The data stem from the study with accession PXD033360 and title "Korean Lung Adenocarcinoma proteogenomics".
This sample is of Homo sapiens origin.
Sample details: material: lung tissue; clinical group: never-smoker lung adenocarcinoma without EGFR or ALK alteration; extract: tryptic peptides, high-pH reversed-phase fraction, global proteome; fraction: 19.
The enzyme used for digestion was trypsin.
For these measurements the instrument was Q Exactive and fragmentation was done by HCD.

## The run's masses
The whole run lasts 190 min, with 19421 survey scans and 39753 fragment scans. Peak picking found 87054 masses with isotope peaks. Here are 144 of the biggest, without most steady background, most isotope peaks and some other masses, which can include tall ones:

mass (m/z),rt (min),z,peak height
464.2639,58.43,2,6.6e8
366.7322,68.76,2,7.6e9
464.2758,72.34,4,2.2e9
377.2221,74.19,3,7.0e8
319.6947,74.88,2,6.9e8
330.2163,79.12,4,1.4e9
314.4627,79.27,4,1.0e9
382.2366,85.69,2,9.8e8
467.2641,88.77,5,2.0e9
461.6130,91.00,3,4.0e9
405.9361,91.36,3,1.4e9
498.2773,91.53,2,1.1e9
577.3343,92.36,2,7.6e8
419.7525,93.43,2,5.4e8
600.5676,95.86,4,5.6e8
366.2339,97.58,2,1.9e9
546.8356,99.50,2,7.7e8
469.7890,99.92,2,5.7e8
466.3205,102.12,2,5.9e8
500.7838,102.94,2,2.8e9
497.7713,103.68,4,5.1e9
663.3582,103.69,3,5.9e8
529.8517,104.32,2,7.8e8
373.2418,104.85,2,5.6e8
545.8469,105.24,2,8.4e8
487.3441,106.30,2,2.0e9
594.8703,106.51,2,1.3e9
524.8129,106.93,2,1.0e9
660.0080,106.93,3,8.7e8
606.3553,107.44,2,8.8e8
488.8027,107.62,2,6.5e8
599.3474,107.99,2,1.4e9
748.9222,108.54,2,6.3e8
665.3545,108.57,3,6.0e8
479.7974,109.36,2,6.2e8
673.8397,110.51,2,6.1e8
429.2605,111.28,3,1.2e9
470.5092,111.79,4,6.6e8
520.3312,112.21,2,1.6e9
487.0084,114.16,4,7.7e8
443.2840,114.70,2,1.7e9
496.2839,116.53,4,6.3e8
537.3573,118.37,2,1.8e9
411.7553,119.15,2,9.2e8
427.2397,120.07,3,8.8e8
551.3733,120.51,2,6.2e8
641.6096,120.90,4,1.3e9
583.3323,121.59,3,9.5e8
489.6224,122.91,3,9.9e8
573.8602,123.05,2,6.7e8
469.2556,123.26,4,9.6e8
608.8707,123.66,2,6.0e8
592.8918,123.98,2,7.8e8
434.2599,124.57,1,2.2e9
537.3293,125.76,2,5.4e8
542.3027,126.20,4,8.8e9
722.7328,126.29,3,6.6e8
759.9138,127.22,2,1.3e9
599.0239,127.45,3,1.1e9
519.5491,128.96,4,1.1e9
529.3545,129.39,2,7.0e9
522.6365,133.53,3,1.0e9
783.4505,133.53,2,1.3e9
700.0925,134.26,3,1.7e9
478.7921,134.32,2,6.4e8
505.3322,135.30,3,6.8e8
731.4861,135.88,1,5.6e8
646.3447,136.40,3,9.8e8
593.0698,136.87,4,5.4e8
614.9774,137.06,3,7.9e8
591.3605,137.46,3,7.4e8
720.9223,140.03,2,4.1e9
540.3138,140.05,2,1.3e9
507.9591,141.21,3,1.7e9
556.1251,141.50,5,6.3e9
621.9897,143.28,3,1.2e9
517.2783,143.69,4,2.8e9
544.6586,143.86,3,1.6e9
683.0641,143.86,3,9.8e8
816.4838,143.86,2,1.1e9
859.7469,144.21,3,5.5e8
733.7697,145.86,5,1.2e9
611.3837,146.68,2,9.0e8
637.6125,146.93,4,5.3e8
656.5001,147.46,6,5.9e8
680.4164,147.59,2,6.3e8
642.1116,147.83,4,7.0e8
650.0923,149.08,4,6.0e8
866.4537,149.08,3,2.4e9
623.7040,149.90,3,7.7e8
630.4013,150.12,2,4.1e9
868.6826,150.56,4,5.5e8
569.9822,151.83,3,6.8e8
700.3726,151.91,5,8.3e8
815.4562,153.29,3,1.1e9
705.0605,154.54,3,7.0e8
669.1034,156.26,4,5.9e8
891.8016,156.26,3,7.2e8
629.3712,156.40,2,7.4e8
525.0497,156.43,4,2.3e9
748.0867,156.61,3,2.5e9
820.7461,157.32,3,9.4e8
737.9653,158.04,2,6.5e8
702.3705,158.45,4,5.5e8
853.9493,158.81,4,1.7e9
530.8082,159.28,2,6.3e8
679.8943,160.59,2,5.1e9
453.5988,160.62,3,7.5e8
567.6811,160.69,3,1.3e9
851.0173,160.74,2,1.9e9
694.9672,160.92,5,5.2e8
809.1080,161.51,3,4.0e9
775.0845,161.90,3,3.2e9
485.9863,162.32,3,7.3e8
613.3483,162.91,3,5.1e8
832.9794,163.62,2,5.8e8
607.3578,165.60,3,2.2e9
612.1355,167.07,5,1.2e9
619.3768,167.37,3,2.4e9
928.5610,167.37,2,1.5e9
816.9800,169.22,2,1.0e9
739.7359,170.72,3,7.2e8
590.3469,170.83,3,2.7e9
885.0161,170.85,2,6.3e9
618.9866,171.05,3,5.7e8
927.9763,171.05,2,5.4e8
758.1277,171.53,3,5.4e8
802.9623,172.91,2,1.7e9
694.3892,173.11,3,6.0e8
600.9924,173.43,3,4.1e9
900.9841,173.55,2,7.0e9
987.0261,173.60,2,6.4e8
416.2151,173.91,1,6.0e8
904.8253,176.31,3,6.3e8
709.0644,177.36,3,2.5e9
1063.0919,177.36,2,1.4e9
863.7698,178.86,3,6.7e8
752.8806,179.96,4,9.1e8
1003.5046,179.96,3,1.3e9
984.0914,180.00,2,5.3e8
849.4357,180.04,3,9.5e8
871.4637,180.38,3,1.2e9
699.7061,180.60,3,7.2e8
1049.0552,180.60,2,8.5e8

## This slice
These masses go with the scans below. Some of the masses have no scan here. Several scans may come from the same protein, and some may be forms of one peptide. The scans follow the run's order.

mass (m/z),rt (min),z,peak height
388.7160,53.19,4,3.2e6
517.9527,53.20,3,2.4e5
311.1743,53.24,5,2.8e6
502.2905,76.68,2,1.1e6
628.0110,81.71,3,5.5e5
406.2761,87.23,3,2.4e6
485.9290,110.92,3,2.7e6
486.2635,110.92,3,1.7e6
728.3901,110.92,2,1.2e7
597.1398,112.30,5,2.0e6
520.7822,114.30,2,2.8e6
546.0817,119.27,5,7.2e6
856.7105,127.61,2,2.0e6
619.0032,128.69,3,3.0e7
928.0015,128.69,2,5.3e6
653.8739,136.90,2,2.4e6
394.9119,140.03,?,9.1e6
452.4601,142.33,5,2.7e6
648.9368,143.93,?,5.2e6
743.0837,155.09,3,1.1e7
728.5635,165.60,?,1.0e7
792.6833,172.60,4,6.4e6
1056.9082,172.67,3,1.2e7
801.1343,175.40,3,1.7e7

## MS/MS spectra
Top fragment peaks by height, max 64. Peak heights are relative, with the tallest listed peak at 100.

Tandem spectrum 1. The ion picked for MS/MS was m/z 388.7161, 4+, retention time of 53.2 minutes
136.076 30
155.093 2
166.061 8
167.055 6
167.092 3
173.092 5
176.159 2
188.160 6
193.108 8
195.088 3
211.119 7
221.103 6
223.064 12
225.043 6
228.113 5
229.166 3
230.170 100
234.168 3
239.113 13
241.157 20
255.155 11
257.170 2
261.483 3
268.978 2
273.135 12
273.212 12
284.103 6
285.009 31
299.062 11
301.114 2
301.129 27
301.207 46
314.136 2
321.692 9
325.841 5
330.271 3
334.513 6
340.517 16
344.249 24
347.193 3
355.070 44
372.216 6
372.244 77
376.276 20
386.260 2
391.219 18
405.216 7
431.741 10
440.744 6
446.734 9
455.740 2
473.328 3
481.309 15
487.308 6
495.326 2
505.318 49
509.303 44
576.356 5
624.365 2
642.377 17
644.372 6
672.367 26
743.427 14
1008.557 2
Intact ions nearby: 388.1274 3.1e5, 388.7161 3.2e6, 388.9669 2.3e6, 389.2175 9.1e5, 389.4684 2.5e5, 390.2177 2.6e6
Fragment ions: {"230.170": "intact tag", "372.244": "b2+", "505.318": "y2+", "301.207": "b1+", "509.303": "b3+", "136.076": "imm. Y", "301.129": "HY internal", "672.367": "b4+", "344.249": "a2+", "642.377": "y3+", "481.309": "a3+", "743.427": "y4+", "239.113": "HT internal", "273.212": "a1+", "273.135": "HY-CO internal", "255.155": "b3++", "431.741": "y5-H2O++", "446.734": "b6-H2O++", "321.692": "y3++", "405.216": "b5++", "211.119": "HT-CO internal", "487.308": "y2-H2O+", "644.372": "a4+", "440.744": "y5++", "221.103": "HT-H2O internal", "372.216": "y4++", "455.740": "b6++", "624.365": "y3-H2O+", "495.326": "HK[+229.1629] internal"}
Proposed peptide: [+229.1629]-AAHYHTHK[+229.1629]E, 99%
Protein: Protein S100-A12 (S100A12, P80511)

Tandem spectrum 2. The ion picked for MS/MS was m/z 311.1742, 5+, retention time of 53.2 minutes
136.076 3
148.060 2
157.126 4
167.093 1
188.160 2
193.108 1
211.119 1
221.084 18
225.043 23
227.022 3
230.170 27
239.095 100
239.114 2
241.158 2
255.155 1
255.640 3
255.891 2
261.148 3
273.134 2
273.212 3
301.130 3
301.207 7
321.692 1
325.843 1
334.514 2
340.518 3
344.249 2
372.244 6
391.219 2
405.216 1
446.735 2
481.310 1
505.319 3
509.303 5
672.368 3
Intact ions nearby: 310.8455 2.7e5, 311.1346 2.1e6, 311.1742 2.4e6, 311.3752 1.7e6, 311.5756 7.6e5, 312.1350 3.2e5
Same neutral mass as scan 1, at another charge and at about the same time. Recurring here: that scan's b1+, b2+, b3+, b3++, b4+, b5++, y2+ and y3++.
Fragment ions: {"230.170": "intact tag", "301.207": "b1+", "372.244": "b2+", "509.303": "b3+", "505.319": "y2+", "672.368": "b4+", "136.076": "imm. Y", "273.212": "a1+", "148.060": "y1+", "344.249": "a2+", "446.735": "b6-H2O++", "481.310": "a3+", "255.155": "b3++", "405.216": "b5++", "321.692": "y3++"}
Proposed peptide: [+229.1629]-AAHYHTHK[+229.1629]E, 99%
Protein: Protein S100-A12 (S100A12, P80511)

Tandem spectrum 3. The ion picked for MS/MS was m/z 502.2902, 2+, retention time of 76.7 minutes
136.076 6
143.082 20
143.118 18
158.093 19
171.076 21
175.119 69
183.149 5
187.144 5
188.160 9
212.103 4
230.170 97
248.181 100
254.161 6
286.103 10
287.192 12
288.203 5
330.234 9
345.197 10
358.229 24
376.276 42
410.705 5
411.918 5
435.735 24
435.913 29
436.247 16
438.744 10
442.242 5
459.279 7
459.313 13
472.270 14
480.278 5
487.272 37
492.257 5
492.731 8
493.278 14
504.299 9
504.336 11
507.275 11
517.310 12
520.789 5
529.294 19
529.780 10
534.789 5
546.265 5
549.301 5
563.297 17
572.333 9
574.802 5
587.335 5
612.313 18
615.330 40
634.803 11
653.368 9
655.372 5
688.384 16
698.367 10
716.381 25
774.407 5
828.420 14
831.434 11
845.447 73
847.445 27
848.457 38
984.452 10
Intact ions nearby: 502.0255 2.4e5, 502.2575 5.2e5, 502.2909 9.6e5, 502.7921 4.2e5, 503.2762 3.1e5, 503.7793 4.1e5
Fragment ions: {"230.170": "intact tag", "175.119": "y1+", "615.330": "b4+", "487.272": "b3+", "716.381": "b5+", "358.229": "b2+", "158.093": "y1-NH3+", "688.384": "a5+", "287.192": "b1+", "517.310": "y4+", "698.367": "b5-H2O+", "330.234": "a2+", "459.279": "a3+", "587.335": "a4+", "288.203": "y2+"}
Proposed peptide: [+229.1629]-GAEQTLR, 80%
Protein: Ciliary rootlet coiled-coil protein 2 (CROCC2, H7BZ55), if the peptide is right

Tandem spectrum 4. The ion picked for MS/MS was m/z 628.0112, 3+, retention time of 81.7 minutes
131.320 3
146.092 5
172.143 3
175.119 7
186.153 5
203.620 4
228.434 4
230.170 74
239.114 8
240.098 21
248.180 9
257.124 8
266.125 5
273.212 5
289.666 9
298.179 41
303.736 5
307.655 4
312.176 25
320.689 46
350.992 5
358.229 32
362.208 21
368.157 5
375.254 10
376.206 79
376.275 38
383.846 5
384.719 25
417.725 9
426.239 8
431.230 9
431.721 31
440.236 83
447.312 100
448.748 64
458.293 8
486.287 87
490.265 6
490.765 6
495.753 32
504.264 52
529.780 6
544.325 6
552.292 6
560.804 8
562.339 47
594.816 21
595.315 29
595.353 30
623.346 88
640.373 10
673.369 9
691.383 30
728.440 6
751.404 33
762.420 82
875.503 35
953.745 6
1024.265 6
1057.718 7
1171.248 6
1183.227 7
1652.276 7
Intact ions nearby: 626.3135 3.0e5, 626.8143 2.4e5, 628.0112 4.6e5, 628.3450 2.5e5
Fragment ions: {"447.312": "y2+", "623.346": "b3+", "486.287": "b2+", "440.236": "b5++", "762.420": "y5+", "376.206": "b4++", "230.170": "intact tag", "504.264": "b6++", "562.339": "y3+", "376.275": "y1+", "875.503": "y6+", "751.404": "b4+", "358.229": "b1+", "495.753": "b6-NH3++", "431.721": "b5-NH3++", "595.353": "a3+", "691.383": "y4+", "312.176": "b3++", "673.369": "y4-H2O+", "431.230": "b5-H2O++", "257.124": "QQ internal", "560.804": "b7++", "458.293": "a2+", "544.325": "y3-H2O+", "552.292": "b7-NH3++", "266.125": "QH internal"}
Proposed peptide: [+229.1629]-QQHQQQLAEDAK[+229.1629], 99%
Protein: MICAL-like protein 1 (MICALL1, Q8N3F8)

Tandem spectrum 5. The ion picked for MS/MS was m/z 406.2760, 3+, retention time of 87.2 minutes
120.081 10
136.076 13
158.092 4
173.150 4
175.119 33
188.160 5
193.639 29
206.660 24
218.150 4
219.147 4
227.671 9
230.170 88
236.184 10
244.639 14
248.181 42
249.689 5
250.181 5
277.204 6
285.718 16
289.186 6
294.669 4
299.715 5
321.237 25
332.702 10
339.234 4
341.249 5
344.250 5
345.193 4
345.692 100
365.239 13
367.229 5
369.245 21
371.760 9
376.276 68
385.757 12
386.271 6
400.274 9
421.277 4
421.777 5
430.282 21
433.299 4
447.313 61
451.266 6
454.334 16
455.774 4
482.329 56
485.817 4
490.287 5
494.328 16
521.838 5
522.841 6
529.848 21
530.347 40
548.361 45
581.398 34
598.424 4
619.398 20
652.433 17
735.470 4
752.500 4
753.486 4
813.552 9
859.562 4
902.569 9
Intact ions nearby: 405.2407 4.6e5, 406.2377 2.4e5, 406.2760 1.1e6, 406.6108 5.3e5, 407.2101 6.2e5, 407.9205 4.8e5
Fragment ions: {"230.170": "intact tag", "376.276": "y1+", "447.313": "y2+", "482.329": "b2-NH3+", "548.361": "y3+", "530.347": "y3-H2O+", "581.398": "b3-NH3+", "193.639": "b1++", "430.282": "y2-NH3+", "619.398": "y4+", "652.433": "b4-NH3+", "385.757": "b5++", "400.274": "precursor-H2O+++", "386.271": "b1+", "250.181": "b2++", "299.715": "b3++", "752.500": "b5-H2O+", "753.486": "b5-NH3+", "598.424": "b3+", "421.277": "b6++"}
Proposed peptide: [+229.1629]-RIVATAK[+229.1629], 99%
Protein: Low density lipoprotein receptor adapter protein 1 (LDLRAP1, Q5SW96)

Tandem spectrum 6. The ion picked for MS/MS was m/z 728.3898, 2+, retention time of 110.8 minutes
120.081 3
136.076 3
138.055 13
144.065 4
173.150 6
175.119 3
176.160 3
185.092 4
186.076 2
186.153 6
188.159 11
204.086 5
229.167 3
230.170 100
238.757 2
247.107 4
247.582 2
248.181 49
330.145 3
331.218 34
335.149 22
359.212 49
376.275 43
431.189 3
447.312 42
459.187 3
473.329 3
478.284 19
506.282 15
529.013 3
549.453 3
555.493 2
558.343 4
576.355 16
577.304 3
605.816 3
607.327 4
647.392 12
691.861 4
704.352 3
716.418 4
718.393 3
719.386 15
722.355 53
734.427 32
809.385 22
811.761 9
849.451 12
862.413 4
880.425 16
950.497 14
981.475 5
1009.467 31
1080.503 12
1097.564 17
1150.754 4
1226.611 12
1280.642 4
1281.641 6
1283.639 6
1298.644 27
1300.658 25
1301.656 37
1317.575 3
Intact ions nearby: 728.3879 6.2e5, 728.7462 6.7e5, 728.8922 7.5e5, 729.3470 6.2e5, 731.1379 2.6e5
Fragment ions: {"230.170": "intact tag", "722.355": "b4+", "359.212": "b1+", "376.275": "y1+", "447.312": "y2+", "331.218": "a1+", "734.427": "y5+", "1009.467": "b7+", "809.385": "b5+", "478.284": "a2+", "1097.564": "y8+", "576.355": "y3+", "880.425": "b6+", "719.386": "precursor-H2O++", "506.282": "b2+", "950.497": "y7+", "647.392": "y4+", "849.451": "y6+", "1080.503": "b8+", "981.475": "a7+", "716.418": "y5-H2O+", "862.413": "b6-H2O+", "558.343": "y3-H2O+", "607.327": "b3+", "704.352": "b4-H2O+", "120.081": "imm. F"}
Proposed peptide: [+229.1629]-EFTDSAEAK[+229.1629], 99%
Protein: N-acetylneuraminate lyase (NPL, Q9BXD5)

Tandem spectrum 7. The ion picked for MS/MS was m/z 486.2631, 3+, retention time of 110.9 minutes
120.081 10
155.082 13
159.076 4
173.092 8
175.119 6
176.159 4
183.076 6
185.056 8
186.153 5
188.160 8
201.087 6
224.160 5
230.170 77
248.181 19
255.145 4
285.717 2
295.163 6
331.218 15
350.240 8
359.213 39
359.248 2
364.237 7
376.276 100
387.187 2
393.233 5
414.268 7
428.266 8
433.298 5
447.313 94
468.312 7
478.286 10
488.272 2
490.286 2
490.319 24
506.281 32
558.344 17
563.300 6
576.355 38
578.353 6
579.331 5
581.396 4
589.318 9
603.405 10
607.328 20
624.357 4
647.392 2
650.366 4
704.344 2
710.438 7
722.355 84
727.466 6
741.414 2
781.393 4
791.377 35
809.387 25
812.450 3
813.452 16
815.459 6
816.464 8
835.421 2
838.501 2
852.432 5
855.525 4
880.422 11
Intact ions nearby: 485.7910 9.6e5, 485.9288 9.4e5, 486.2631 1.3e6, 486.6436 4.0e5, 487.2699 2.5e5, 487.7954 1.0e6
Fragment ions: {"376.276": "y1+", "447.313": "y2+", "722.355": "b4+", "230.170": "intact tag", "359.213": "b1+", "576.355": "y3+", "791.377": "b5-H2O+", "506.281": "b2+", "809.387": "b5+", "607.328": "b3+", "558.344": "y3-H2O+", "331.218": "a1+", "880.422": "b6+", "478.286": "a2+", "120.081": "imm. F", "589.318": "b3-H2O+", "173.092": "AE-CO internal", "183.076": "AE-H2O internal", "201.087": "AE internal", "852.432": "a6+", "224.160": "y2++", "579.331": "a3+", "159.076": "SA internal", "781.393": "a5+", "647.392": "y4+", "488.272": "b2-H2O+", "359.248": "y1-NH3+", "704.344": "b4-H2O+"}
Proposed peptide: [+229.1629]-EFTDSAEAK[+229.1629] at M+1, 99%
Protein: N-acetylneuraminate lyase (NPL, Q9BXD5)

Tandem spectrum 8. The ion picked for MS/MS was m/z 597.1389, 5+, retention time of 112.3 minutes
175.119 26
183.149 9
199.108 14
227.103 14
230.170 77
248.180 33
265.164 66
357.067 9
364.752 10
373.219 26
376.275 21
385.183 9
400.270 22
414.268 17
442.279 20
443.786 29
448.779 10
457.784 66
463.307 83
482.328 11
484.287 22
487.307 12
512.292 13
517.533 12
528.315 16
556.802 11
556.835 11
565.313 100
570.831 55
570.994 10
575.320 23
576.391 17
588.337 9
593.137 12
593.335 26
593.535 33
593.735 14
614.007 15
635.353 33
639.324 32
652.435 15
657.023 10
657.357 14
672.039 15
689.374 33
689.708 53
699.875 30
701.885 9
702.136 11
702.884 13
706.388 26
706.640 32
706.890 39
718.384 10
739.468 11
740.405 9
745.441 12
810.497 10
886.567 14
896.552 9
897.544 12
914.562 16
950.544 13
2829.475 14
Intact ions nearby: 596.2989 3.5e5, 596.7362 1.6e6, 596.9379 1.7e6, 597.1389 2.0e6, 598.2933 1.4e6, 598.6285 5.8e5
Fragment ions: {"230.170": "intact tag", "265.164": "y4++", "457.784": "b7++", "570.831": "b9++", "689.708": "y15+++ isotope", "635.353": "b10++", "689.374": "y15+++", "593.535": "precursor-NH3^5 isotope", "699.875": "b11++", "373.219": "y3+", "593.335": "precursor-NH3^5", "175.119": "y1+", "484.287": "y8++", "442.279": "y9+++", "414.268": "b6++", "914.562": "b7+", "652.435": "b4-NH3+", "614.007": "y13+++", "593.735": "precursor-NH3^5 2nd isotope", "886.567": "a7+", "227.103": "PE internal", "657.357": "y14+++ isotope", "199.108": "PT internal", "512.292": "y4-NH3+", "950.544": "y8-NH3+", "487.307": "EK[+229.1629] internal", "593.137": "precursor-H2O^5", "482.328": "b2-NH3+", "739.468": "b5-NH3+", "570.994": "y12+++", "448.779": "b7-H2O++", "718.384": "y16+++", "657.023": "y14+++", "810.497": "b6-NH3+", "740.405": "y6-NH3+", "896.552": "b7-H2O+"}
Proposed peptide: [+229.1629]-RILGSASPEEEQEK[+229.1629]PILDRPTR at M+2, 98%
Protein: SUZ RNA-binding domain-containing (SZRD1, Q7Z422)

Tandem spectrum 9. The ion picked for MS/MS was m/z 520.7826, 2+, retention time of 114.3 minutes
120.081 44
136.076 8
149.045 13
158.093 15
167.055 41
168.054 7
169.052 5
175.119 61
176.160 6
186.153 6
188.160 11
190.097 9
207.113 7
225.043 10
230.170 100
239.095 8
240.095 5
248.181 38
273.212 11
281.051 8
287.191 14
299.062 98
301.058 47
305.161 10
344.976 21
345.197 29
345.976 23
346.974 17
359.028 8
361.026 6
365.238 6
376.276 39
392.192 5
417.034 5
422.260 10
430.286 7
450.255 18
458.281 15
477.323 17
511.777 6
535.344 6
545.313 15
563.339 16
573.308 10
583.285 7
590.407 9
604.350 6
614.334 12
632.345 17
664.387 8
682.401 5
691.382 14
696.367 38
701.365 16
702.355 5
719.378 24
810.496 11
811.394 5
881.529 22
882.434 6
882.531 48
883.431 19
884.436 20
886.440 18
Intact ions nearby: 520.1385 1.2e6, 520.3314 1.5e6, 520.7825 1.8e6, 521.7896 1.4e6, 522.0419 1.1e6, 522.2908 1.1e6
Fragment ions: {"230.170": "intact tag", "175.119": "y1+", "120.081": "imm. F", "696.367": "y6+", "345.197": "b1+", "719.378": "b5+", "632.345": "b4+", "701.365": "b5-H2O+", "545.313": "b3+", "158.093": "y1-NH3+", "458.281": "b2+", "691.382": "a5+", "614.334": "b4-H2O+", "305.161": "y2-NH3+", "430.286": "a2+", "583.285": "y5+", "604.350": "a4+", "511.777": "precursor-H2O++", "392.192": "y3-NH3+"}
Proposed peptide: [+229.1629]-DLSSSFR, 99%
Protein: MICAL-like protein 1 (MICALL1, Q8N3F8)

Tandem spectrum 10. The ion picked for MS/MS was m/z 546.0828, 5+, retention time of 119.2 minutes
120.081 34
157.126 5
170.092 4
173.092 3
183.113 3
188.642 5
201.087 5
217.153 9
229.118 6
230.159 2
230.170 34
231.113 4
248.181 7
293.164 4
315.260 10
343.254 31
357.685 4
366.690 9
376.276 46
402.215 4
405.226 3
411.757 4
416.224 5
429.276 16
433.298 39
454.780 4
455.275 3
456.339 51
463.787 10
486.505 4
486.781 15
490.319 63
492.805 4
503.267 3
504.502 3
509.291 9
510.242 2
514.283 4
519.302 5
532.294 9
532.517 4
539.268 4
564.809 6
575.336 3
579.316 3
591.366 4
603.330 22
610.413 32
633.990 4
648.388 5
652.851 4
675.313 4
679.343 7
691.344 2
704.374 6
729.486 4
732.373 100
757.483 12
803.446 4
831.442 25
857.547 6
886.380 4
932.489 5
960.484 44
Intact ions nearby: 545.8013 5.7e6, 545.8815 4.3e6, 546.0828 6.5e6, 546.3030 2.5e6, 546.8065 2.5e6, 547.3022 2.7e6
Fragment ions: {"490.319": "y3+", "456.339": "b2+", "376.276": "y1+", "433.298": "y2+", "120.081": "imm. F", "230.170": "intact tag", "610.413": "b4+", "343.254": "b1+", "757.483": "b5+", "315.260": "a1+", "217.153": "y2++", "648.388": "y5+", "188.642": "y1++", "591.366": "y4+", "729.486": "a5+", "405.226": "FTR internal"}
Proposed peptide: [+229.1629]-IIPGFM[+15.9949]C[+57.0215]QGGDFTRHNGTGGK[+229.1629] at M+2, 45%; else [+229.1629]-IIPGFM[+15.9949]C[+57.0215]QGGDFTRHN[+0.9840]GTGGK[+229.1629] at M+1, 40%
A deamidated peptide is hard to tell from a heavier isotope of the unmodified one.
Protein: Peptidyl-prolyl cis-trans isomerase A (PPIA, P62937)

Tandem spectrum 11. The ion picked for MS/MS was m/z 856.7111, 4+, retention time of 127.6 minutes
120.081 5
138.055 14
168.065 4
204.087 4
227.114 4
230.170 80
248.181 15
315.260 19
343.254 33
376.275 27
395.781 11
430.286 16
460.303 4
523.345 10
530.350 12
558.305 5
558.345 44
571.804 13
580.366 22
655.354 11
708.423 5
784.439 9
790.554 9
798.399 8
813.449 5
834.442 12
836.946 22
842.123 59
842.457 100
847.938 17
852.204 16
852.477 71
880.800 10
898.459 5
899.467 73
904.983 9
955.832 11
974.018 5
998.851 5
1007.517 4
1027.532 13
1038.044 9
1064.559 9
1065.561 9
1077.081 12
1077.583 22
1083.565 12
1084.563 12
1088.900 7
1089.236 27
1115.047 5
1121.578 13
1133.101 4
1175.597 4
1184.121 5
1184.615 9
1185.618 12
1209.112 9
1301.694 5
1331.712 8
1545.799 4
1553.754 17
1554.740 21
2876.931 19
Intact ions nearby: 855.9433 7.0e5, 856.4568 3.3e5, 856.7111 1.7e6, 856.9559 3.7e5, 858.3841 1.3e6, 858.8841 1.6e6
Fragment ions: {"842.457": "y21+++ isotope", "230.170": "intact tag", "899.467": "b6+", "852.477": "y6+", "842.123": "y21+++", "558.345": "b3+", "343.254": "b1+", "376.275": "y1+", "580.366": "y3+", "1077.583": "y18++ isotope", "315.260": "a1+", "847.938": "b13++", "852.204": "precursor-NH3++++", "430.286": "b2+", "571.804": "b8++", "1027.532": "y26+++", "1121.578": "y9+", "1077.081": "y18++", "530.350": "a3+", "955.832": "y24+++", "655.354": "b15+++", "523.345": "y2+", "1065.561": "y8+ isotope", "784.439": "b5+", "1038.044": "b16-NH3++", "1064.559": "y8+", "798.399": "b12++", "1331.712": "y11+", "120.081": "imm. F", "708.423": "y4+", "974.018": "b15-NH3++"}
Proposed peptide: [+229.1629]-ISQPEDSRQPNNVIRQPLGPDGSQGFK[+229.1629] at M+1, 99%
Protein: SUZ RNA-binding domain-containing (SZRD1, Q7Z422)

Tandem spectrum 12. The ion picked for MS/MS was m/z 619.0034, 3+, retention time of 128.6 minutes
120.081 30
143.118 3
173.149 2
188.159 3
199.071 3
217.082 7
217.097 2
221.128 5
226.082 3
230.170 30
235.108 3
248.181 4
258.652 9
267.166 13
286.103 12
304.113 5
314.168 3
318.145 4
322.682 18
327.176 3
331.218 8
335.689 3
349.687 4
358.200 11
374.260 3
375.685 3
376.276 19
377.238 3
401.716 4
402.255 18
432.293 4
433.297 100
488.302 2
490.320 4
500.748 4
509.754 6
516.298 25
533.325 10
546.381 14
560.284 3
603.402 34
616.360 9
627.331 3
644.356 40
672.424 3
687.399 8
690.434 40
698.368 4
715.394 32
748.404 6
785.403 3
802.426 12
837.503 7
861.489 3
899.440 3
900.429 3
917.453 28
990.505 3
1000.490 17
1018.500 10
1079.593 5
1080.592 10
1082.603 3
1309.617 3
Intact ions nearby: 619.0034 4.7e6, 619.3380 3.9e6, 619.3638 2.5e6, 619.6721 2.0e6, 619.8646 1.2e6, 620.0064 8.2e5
Fragment ions: {"433.297": "y2+", "690.434": "y5+", "644.356": "b4+", "603.402": "y4+", "715.394": "b5+", "120.081": "imm. F", "230.170": "intact tag", "917.453": "b7+", "516.298": "b3+", "376.276": "y1+", "402.255": "b2+", "1000.490": "b8-H2O+", "546.381": "y3+", "802.426": "b6+", "286.103": "SDT-H2O internal", "1018.500": "b8+", "616.360": "a4+", "331.218": "b1+", "687.399": "a5+", "217.082": "DT internal", "837.503": "y6+", "304.113": "SDT internal", "698.368": "b5-NH3+", "1309.617": "b11+", "374.260": "a2+", "199.071": "DT-H2O internal", "627.331": "b4-NH3+", "672.424": "y5-H2O+", "899.440": "b7-H2O+", "235.108": "FS internal", "785.403": "b6-NH3+", "900.429": "b7-NH3+", "990.505": "a8+", "217.097": "FS-H2O internal", "488.302": "a3+"}
Proposed peptide: [+229.1629]-TANQASDTFSGIGK[+229.1629], 99%
Protein: Adipogenesis regulatory factor (ADIRF, Q15847)

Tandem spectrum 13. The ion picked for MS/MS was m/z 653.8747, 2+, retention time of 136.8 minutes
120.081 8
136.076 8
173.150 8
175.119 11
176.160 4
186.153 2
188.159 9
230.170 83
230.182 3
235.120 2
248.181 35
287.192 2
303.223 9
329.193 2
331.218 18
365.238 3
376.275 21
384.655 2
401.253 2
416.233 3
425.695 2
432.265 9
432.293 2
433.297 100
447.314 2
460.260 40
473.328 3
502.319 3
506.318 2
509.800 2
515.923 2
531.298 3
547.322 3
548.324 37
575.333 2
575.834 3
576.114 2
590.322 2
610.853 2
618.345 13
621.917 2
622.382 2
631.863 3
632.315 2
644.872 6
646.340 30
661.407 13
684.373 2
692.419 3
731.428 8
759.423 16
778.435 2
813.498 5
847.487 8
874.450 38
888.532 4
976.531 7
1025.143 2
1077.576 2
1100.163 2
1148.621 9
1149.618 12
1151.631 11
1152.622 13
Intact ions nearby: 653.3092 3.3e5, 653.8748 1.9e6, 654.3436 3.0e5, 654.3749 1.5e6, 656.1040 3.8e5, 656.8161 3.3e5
Fragment ions: {"433.297": "y2+", "230.170": "intact tag", "460.260": "b2+", "874.450": "b5+", "548.324": "y3+", "646.340": "b3+", "376.275": "y1+", "331.218": "b1+", "759.423": "b4+", "618.345": "a3+", "661.407": "y4+", "303.223": "a1+", "432.265": "a2+", "731.428": "a4+", "847.487": "y5+", "976.531": "y6+", "644.872": "precursor-H2O++", "531.298": "y3-NH3+"}
Proposed peptide: [+229.1629]-TEWLDGK[+229.1629], 99%
Protein: Peptidyl-prolyl cis-trans isomerase A (PPIA, P62937) (or a close relative)

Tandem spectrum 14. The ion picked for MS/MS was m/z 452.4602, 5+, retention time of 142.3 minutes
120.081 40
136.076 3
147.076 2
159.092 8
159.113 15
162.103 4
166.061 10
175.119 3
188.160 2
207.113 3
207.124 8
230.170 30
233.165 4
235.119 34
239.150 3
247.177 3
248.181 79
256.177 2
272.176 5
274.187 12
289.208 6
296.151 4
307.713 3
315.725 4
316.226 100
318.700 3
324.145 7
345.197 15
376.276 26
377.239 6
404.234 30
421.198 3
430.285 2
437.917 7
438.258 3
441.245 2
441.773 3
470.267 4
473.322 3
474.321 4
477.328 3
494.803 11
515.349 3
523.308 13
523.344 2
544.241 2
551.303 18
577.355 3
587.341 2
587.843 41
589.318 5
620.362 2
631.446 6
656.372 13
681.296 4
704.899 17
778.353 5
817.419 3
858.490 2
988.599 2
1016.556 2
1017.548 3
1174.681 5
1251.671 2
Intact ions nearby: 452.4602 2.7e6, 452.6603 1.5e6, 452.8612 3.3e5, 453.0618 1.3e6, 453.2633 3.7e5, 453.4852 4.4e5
Fragment ions: {"316.226": "y3++", "587.843": "y7++", "120.081": "imm. F", "235.119": "PH internal", "230.170": "intact tag", "404.234": "b2+", "376.276": "y1+", "551.303": "b3+", "704.899": "y9++", "656.372": "y8++", "523.308": "a3+", "494.803": "y6++", "207.124": "PH-CO internal", "159.092": "imm. W", "437.917": "y8+++", "324.145": "HW internal", "289.208": "a1+", "631.446": "y3+", "1174.681": "y7+", "778.353": "PHWIED internal", "470.267": "y9+++", "296.151": "HW-CO internal", "515.349": "y2-NH3+", "307.713": "y3-NH3++", "421.198": "PHW internal", "438.258": "y5++", "544.241": "WIED internal", "858.490": "y5-NH3+", "256.177": "VR internal", "988.599": "y6+"}
Proposed peptide: [+229.1629]-SSFLSVPHWIEDVRK[+229.1629], 99%
Protein: Ras-related protein Rab-43 (RAB43, Q86YS6)

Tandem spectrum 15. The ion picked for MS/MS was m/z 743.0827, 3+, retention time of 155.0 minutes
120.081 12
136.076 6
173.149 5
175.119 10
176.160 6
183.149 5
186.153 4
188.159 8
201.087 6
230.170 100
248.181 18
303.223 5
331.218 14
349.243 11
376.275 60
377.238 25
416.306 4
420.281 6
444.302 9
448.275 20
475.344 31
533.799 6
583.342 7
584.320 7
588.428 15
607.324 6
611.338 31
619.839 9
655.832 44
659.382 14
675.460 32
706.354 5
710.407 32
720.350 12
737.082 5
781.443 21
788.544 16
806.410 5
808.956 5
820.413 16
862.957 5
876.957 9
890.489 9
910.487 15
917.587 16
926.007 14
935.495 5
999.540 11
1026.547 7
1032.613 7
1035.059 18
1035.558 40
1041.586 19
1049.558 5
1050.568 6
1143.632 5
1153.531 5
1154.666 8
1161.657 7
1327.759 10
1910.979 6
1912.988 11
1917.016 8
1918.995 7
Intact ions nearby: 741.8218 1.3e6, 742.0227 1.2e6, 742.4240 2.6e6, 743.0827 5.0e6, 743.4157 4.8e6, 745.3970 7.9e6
Fragment ions: {"230.170": "intact tag", "376.275": "y1+", "655.832": "b9++", "675.460": "y4+", "710.407": "b4+", "611.338": "b3+", "475.344": "y2+", "377.238": "b1+", "781.443": "b5+", "448.275": "b2+", "788.544": "y5+", "917.587": "y6+", "820.413": "b12++", "910.487": "b6+", "588.428": "y3+", "926.007": "y14++", "659.382": "y9++", "120.081": "imm. F", "720.350": "b10++", "349.243": "a1+", "890.489": "y13++", "876.957": "b13++", "1032.613": "y7+", "583.342": "a3+", "1161.657": "y8+", "420.281": "a2+", "533.799": "b7++", "136.076": "imm. Y", "201.087": "AE internal", "1050.568": "b7-NH3+ isotope", "808.956": "y12++", "1049.558": "b7-NH3+", "737.082": "precursor-H2O+++"}
Proposed peptide: [+229.1629]-FAYVAEREDELSLVK[+229.1629], 99%
Protein: Cytoplasmic protein NCK2 (NCK2, O43639)

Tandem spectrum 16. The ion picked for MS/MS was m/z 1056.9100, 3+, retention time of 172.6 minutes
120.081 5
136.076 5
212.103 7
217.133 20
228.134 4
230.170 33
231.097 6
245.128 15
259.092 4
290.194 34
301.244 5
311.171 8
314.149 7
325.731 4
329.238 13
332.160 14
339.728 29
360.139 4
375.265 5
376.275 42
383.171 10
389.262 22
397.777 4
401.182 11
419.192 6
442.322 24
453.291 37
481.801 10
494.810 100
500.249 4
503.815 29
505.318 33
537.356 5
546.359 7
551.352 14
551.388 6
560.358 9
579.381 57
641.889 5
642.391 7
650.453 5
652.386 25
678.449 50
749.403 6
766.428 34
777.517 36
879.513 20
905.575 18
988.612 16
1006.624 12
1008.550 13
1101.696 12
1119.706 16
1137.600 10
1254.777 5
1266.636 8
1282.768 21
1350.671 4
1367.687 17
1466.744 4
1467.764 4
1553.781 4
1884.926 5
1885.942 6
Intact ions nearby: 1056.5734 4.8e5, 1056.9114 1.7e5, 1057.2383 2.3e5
Fragment ions: {"494.810": "b7-H2O++", "579.381": "b3+", "678.449": "b4+", "376.275": "y1+", "453.291": "b6++", "777.517": "b5+", "766.428": "y4+", "290.194": "b3++", "230.170": "intact tag", "505.318": "y2+", "339.728": "b4++", "503.815": "b7++", "652.386": "y3+", "442.322": "b2+", "389.262": "b5++", "1282.768": "b9+", "217.133": "PF-CO internal", "879.513": "y5+", "905.575": "b6+", "1367.687": "y9+", "988.612": "b7-H2O+", "1119.706": "b8+", "245.128": "PF internal", "332.160": "PFS internal", "551.352": "b8-H2O++", "1008.550": "y6+", "329.238": "b1+", "1101.696": "b8-H2O+", "1006.624": "b7+", "1137.600": "y7+", "560.358": "b8++", "1266.636": "y8+", "314.149": "PFS-H2O internal", "642.391": "b9++ isotope", "419.192": "PFSS internal", "551.388": "a3+", "1885.942": "y14+ isotope", "749.403": "y4-NH3+", "231.097": "TE internal", "641.889": "b9++", "120.081": "imm. F", "1254.777": "a9+", "650.453": "a4+", "136.076": "imm. Y", "1884.926": "y14+", "301.244": "a1+", "228.134": "VQ internal", "259.092": "EE internal", "1350.671": "y9-NH3+", "1466.744": "y10+", "1553.781": "y11+", "360.139": "TEE internal"}
Proposed peptide: [+229.1629]-VLHVVQTLYPFSSVTEEELNFEK[+229.1629] at M+2, 99%
Protein: Cytoplasmic protein NCK2 (NCK2, O43639)

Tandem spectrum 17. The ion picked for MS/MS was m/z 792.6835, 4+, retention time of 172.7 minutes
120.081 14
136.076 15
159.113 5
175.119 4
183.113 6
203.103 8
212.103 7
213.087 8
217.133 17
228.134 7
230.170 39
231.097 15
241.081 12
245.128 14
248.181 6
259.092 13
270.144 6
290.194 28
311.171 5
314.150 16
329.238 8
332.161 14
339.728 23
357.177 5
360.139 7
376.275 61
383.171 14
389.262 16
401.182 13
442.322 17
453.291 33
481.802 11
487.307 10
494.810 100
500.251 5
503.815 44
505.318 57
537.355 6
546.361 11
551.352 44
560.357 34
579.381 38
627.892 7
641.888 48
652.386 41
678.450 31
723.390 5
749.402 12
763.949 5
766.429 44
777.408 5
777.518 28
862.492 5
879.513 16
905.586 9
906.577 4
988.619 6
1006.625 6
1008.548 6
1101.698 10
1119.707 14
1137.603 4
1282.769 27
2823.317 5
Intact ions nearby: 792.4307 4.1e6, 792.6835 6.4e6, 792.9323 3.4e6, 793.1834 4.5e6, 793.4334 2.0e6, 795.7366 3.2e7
Fragment ions: {"494.810": "b7-H2O++", "376.275": "y1+", "505.318": "y2+", "641.888": "b9++", "551.352": "b8-H2O++", "766.429": "y4+", "503.815": "b7++", "652.386": "y3+", "230.170": "intact tag", "579.381": "b3+", "560.357": "b8++", "453.291": "b6++", "678.450": "b4+", "777.518": "b5+", "290.194": "b3++", "1282.769": "b9+", "339.728": "b4++", "217.133": "PF-CO internal", "442.322": "b2+", "314.150": "PFS-H2O internal", "389.262": "b5++", "879.513": "y5+", "136.076": "imm. Y", "231.097": "TE internal", "332.161": "PFS internal", "245.128": "PF internal", "1119.707": "b8+", "120.081": "imm. F", "259.092": "EE internal", "241.081": "EE-H2O internal", "749.402": "y4-NH3+", "1101.698": "b8-H2O+", "487.307": "y2-H2O+", "329.238": "b1+", "213.087": "TE-H2O internal", "203.103": "TE-CO internal", "228.134": "VQ internal", "360.139": "TEE internal", "1006.625": "b7+", "1008.548": "y6+", "988.619": "b7-H2O+", "862.492": "y5-NH3+", "763.949": "b11++", "357.177": "ELN internal", "1137.603": "y7+"}
Proposed peptide: [+229.1629]-VLHVVQTLYPFSSVTEEELNFEK[+229.1629] at M+1, 99%
Protein: Cytoplasmic protein NCK2 (NCK2, O43639)

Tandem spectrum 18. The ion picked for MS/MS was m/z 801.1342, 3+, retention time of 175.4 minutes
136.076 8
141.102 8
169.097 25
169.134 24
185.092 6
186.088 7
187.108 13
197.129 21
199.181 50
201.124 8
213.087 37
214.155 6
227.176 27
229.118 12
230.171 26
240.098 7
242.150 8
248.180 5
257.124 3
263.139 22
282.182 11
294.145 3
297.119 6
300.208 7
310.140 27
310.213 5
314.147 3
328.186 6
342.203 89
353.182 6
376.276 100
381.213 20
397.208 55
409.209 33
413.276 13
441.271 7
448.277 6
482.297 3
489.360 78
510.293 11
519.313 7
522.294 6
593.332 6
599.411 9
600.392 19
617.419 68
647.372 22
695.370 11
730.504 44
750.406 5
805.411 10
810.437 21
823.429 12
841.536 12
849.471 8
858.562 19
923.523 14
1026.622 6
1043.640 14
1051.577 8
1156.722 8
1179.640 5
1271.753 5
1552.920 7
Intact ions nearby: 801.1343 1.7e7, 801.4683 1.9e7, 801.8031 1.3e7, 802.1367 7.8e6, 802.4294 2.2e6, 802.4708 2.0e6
Fragment ions: {"376.276": "y1+", "342.203": "b3+", "489.360": "y2+", "617.419": "y3+", "397.208": "PALD internal", "199.181": "a2+", "730.504": "y4+", "213.087": "PD internal", "409.209": "VPDP internal", "310.140": "PDP internal", "227.176": "b2+", "230.171": "intact tag", "169.097": "PA internal", "169.134": "VP-CO internal", "197.129": "VP internal", "858.562": "y5+", "600.392": "y3-NH3+", "1043.640": "y7+", "413.276": "a4+", "229.118": "ID internal", "841.536": "y5-NH3+", "282.182": "PAL internal", "510.293": "PALDL internal", "599.411": "y3-H2O+", "1156.722": "y8+", "141.102": "PA-CO internal", "849.471": "b8+", "201.124": "ID-CO internal", "242.150": "QL internal", "441.271": "b4+", "1552.920": "y12+", "186.088": "GQ internal", "214.155": "QL-CO internal", "593.332": "PVPALD internal", "1026.622": "y7-NH3+", "185.092": "PD-CO internal", "328.186": "IDV internal", "1271.753": "y9+", "750.406": "b7+", "314.147": "GQQ internal", "257.124": "QQ internal"}
Proposed peptide: LIDVPDPVPALDLGQQLQLK[+229.1629], 99%
Protein: Homeobox protein cut-like 1 (CUX1, P39880)

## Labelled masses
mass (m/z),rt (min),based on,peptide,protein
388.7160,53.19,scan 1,[+229.1629]-AAHYHTHK[+229.1629]E,S100A12
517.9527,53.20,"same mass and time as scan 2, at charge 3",[+229.1629]-AAHYHTHK[+229.1629]E,S100A12
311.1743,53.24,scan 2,[+229.1629]-AAHYHTHK[+229.1629]E,S100A12
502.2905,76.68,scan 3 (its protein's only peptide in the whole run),[+229.1629]-GAEQTLR (uncertain),"CROCC2, if the peptide is right (rests on one peptide)"
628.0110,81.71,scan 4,[+229.1629]-QQHQQQLAEDAK[+229.1629],MICALL1
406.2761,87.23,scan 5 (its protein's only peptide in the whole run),[+229.1629]-RIVATAK[+229.1629],LDLRAP1 (rests on one peptide)
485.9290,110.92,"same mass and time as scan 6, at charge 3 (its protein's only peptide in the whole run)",[+229.1629]-EFTDSAEAK[+229.1629],NPL (rests on one peptide)
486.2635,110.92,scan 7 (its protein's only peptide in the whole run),[+229.1629]-EFTDSAEAK[+229.1629] at M+1,NPL (rests on one peptide)
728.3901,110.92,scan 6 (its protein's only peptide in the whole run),[+229.1629]-EFTDSAEAK[+229.1629],NPL (rests on one peptide)
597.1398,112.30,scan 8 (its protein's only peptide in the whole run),[+229.1629]-RILGSASPEEEQEK[+229.1629]PILDRPTR at M+2,SZRD1 (rests on one peptide)
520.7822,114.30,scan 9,[+229.1629]-DLSSSFR,MICALL1
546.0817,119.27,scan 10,[+229.1629]-IIPGFM[+15.9949]C[+57.0215]QGGDFTRHNGTGGK[+229.1629] at M+2 (uncertain),PPIA
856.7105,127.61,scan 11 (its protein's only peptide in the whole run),[+229.1629]-ISQPEDSRQPNNVIRQPLGPDGSQGFK[+229.1629] at M+1,SZRD1 (rests on one peptide)
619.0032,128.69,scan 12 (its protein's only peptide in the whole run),[+229.1629]-TANQASDTFSGIGK[+229.1629],ADIRF (rests on one peptide)
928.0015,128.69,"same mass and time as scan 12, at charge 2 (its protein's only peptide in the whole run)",[+229.1629]-TANQASDTFSGIGK[+229.1629],ADIRF (rests on one peptide)
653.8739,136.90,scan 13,[+229.1629]-TEWLDGK[+229.1629],PPIA (or a close relative)
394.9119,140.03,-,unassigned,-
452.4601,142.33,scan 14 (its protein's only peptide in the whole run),[+229.1629]-SSFLSVPHWIEDVRK[+229.1629],RAB43 (rests on one peptide)
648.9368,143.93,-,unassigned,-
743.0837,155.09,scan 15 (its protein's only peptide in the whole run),[+229.1629]-FAYVAEREDELSLVK[+229.1629],NCK2 (rests on one peptide)
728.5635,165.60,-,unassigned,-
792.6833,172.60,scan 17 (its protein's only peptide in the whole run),[+229.1629]-VLHVVQTLYPFSSVTEEELNFEK[+229.1629] at M+1,NCK2 (rests on one peptide)
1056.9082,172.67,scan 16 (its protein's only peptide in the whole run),[+229.1629]-VLHVVQTLYPFSSVTEEELNFEK[+229.1629] at M+2,NCK2 (rests on one peptide)
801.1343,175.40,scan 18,LIDVPDPVPALDLGQQLQLK[+229.1629],CUX1

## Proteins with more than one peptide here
- Scans 4 and 9: 2 peptides of MICAL-like protein 1 (MICALL1, Q8N3F8). These scans cover residues 26-32 and 239-250 of its 863 residues.
- Scans 8 and 11: 2 peptides of SUZ RNA-binding domain-containing (SZRD1, Q7Z422). These scans cover residues 101-149 of its 152 residues.
- Scans 10 and 13: 2 peptides of Peptidyl-prolyl cis-trans isomerase A (PPIA, P62937). These scans cover residues 56-76 and 119-125 of its 165 residues. 1 of the peptides could also come from a close relative.
- Scans 15, 16 and 17: 2 peptides of Cytoplasmic protein NCK2 (NCK2, O43639). These scans cover residues 120-134 and 196-218 of its 380 residues.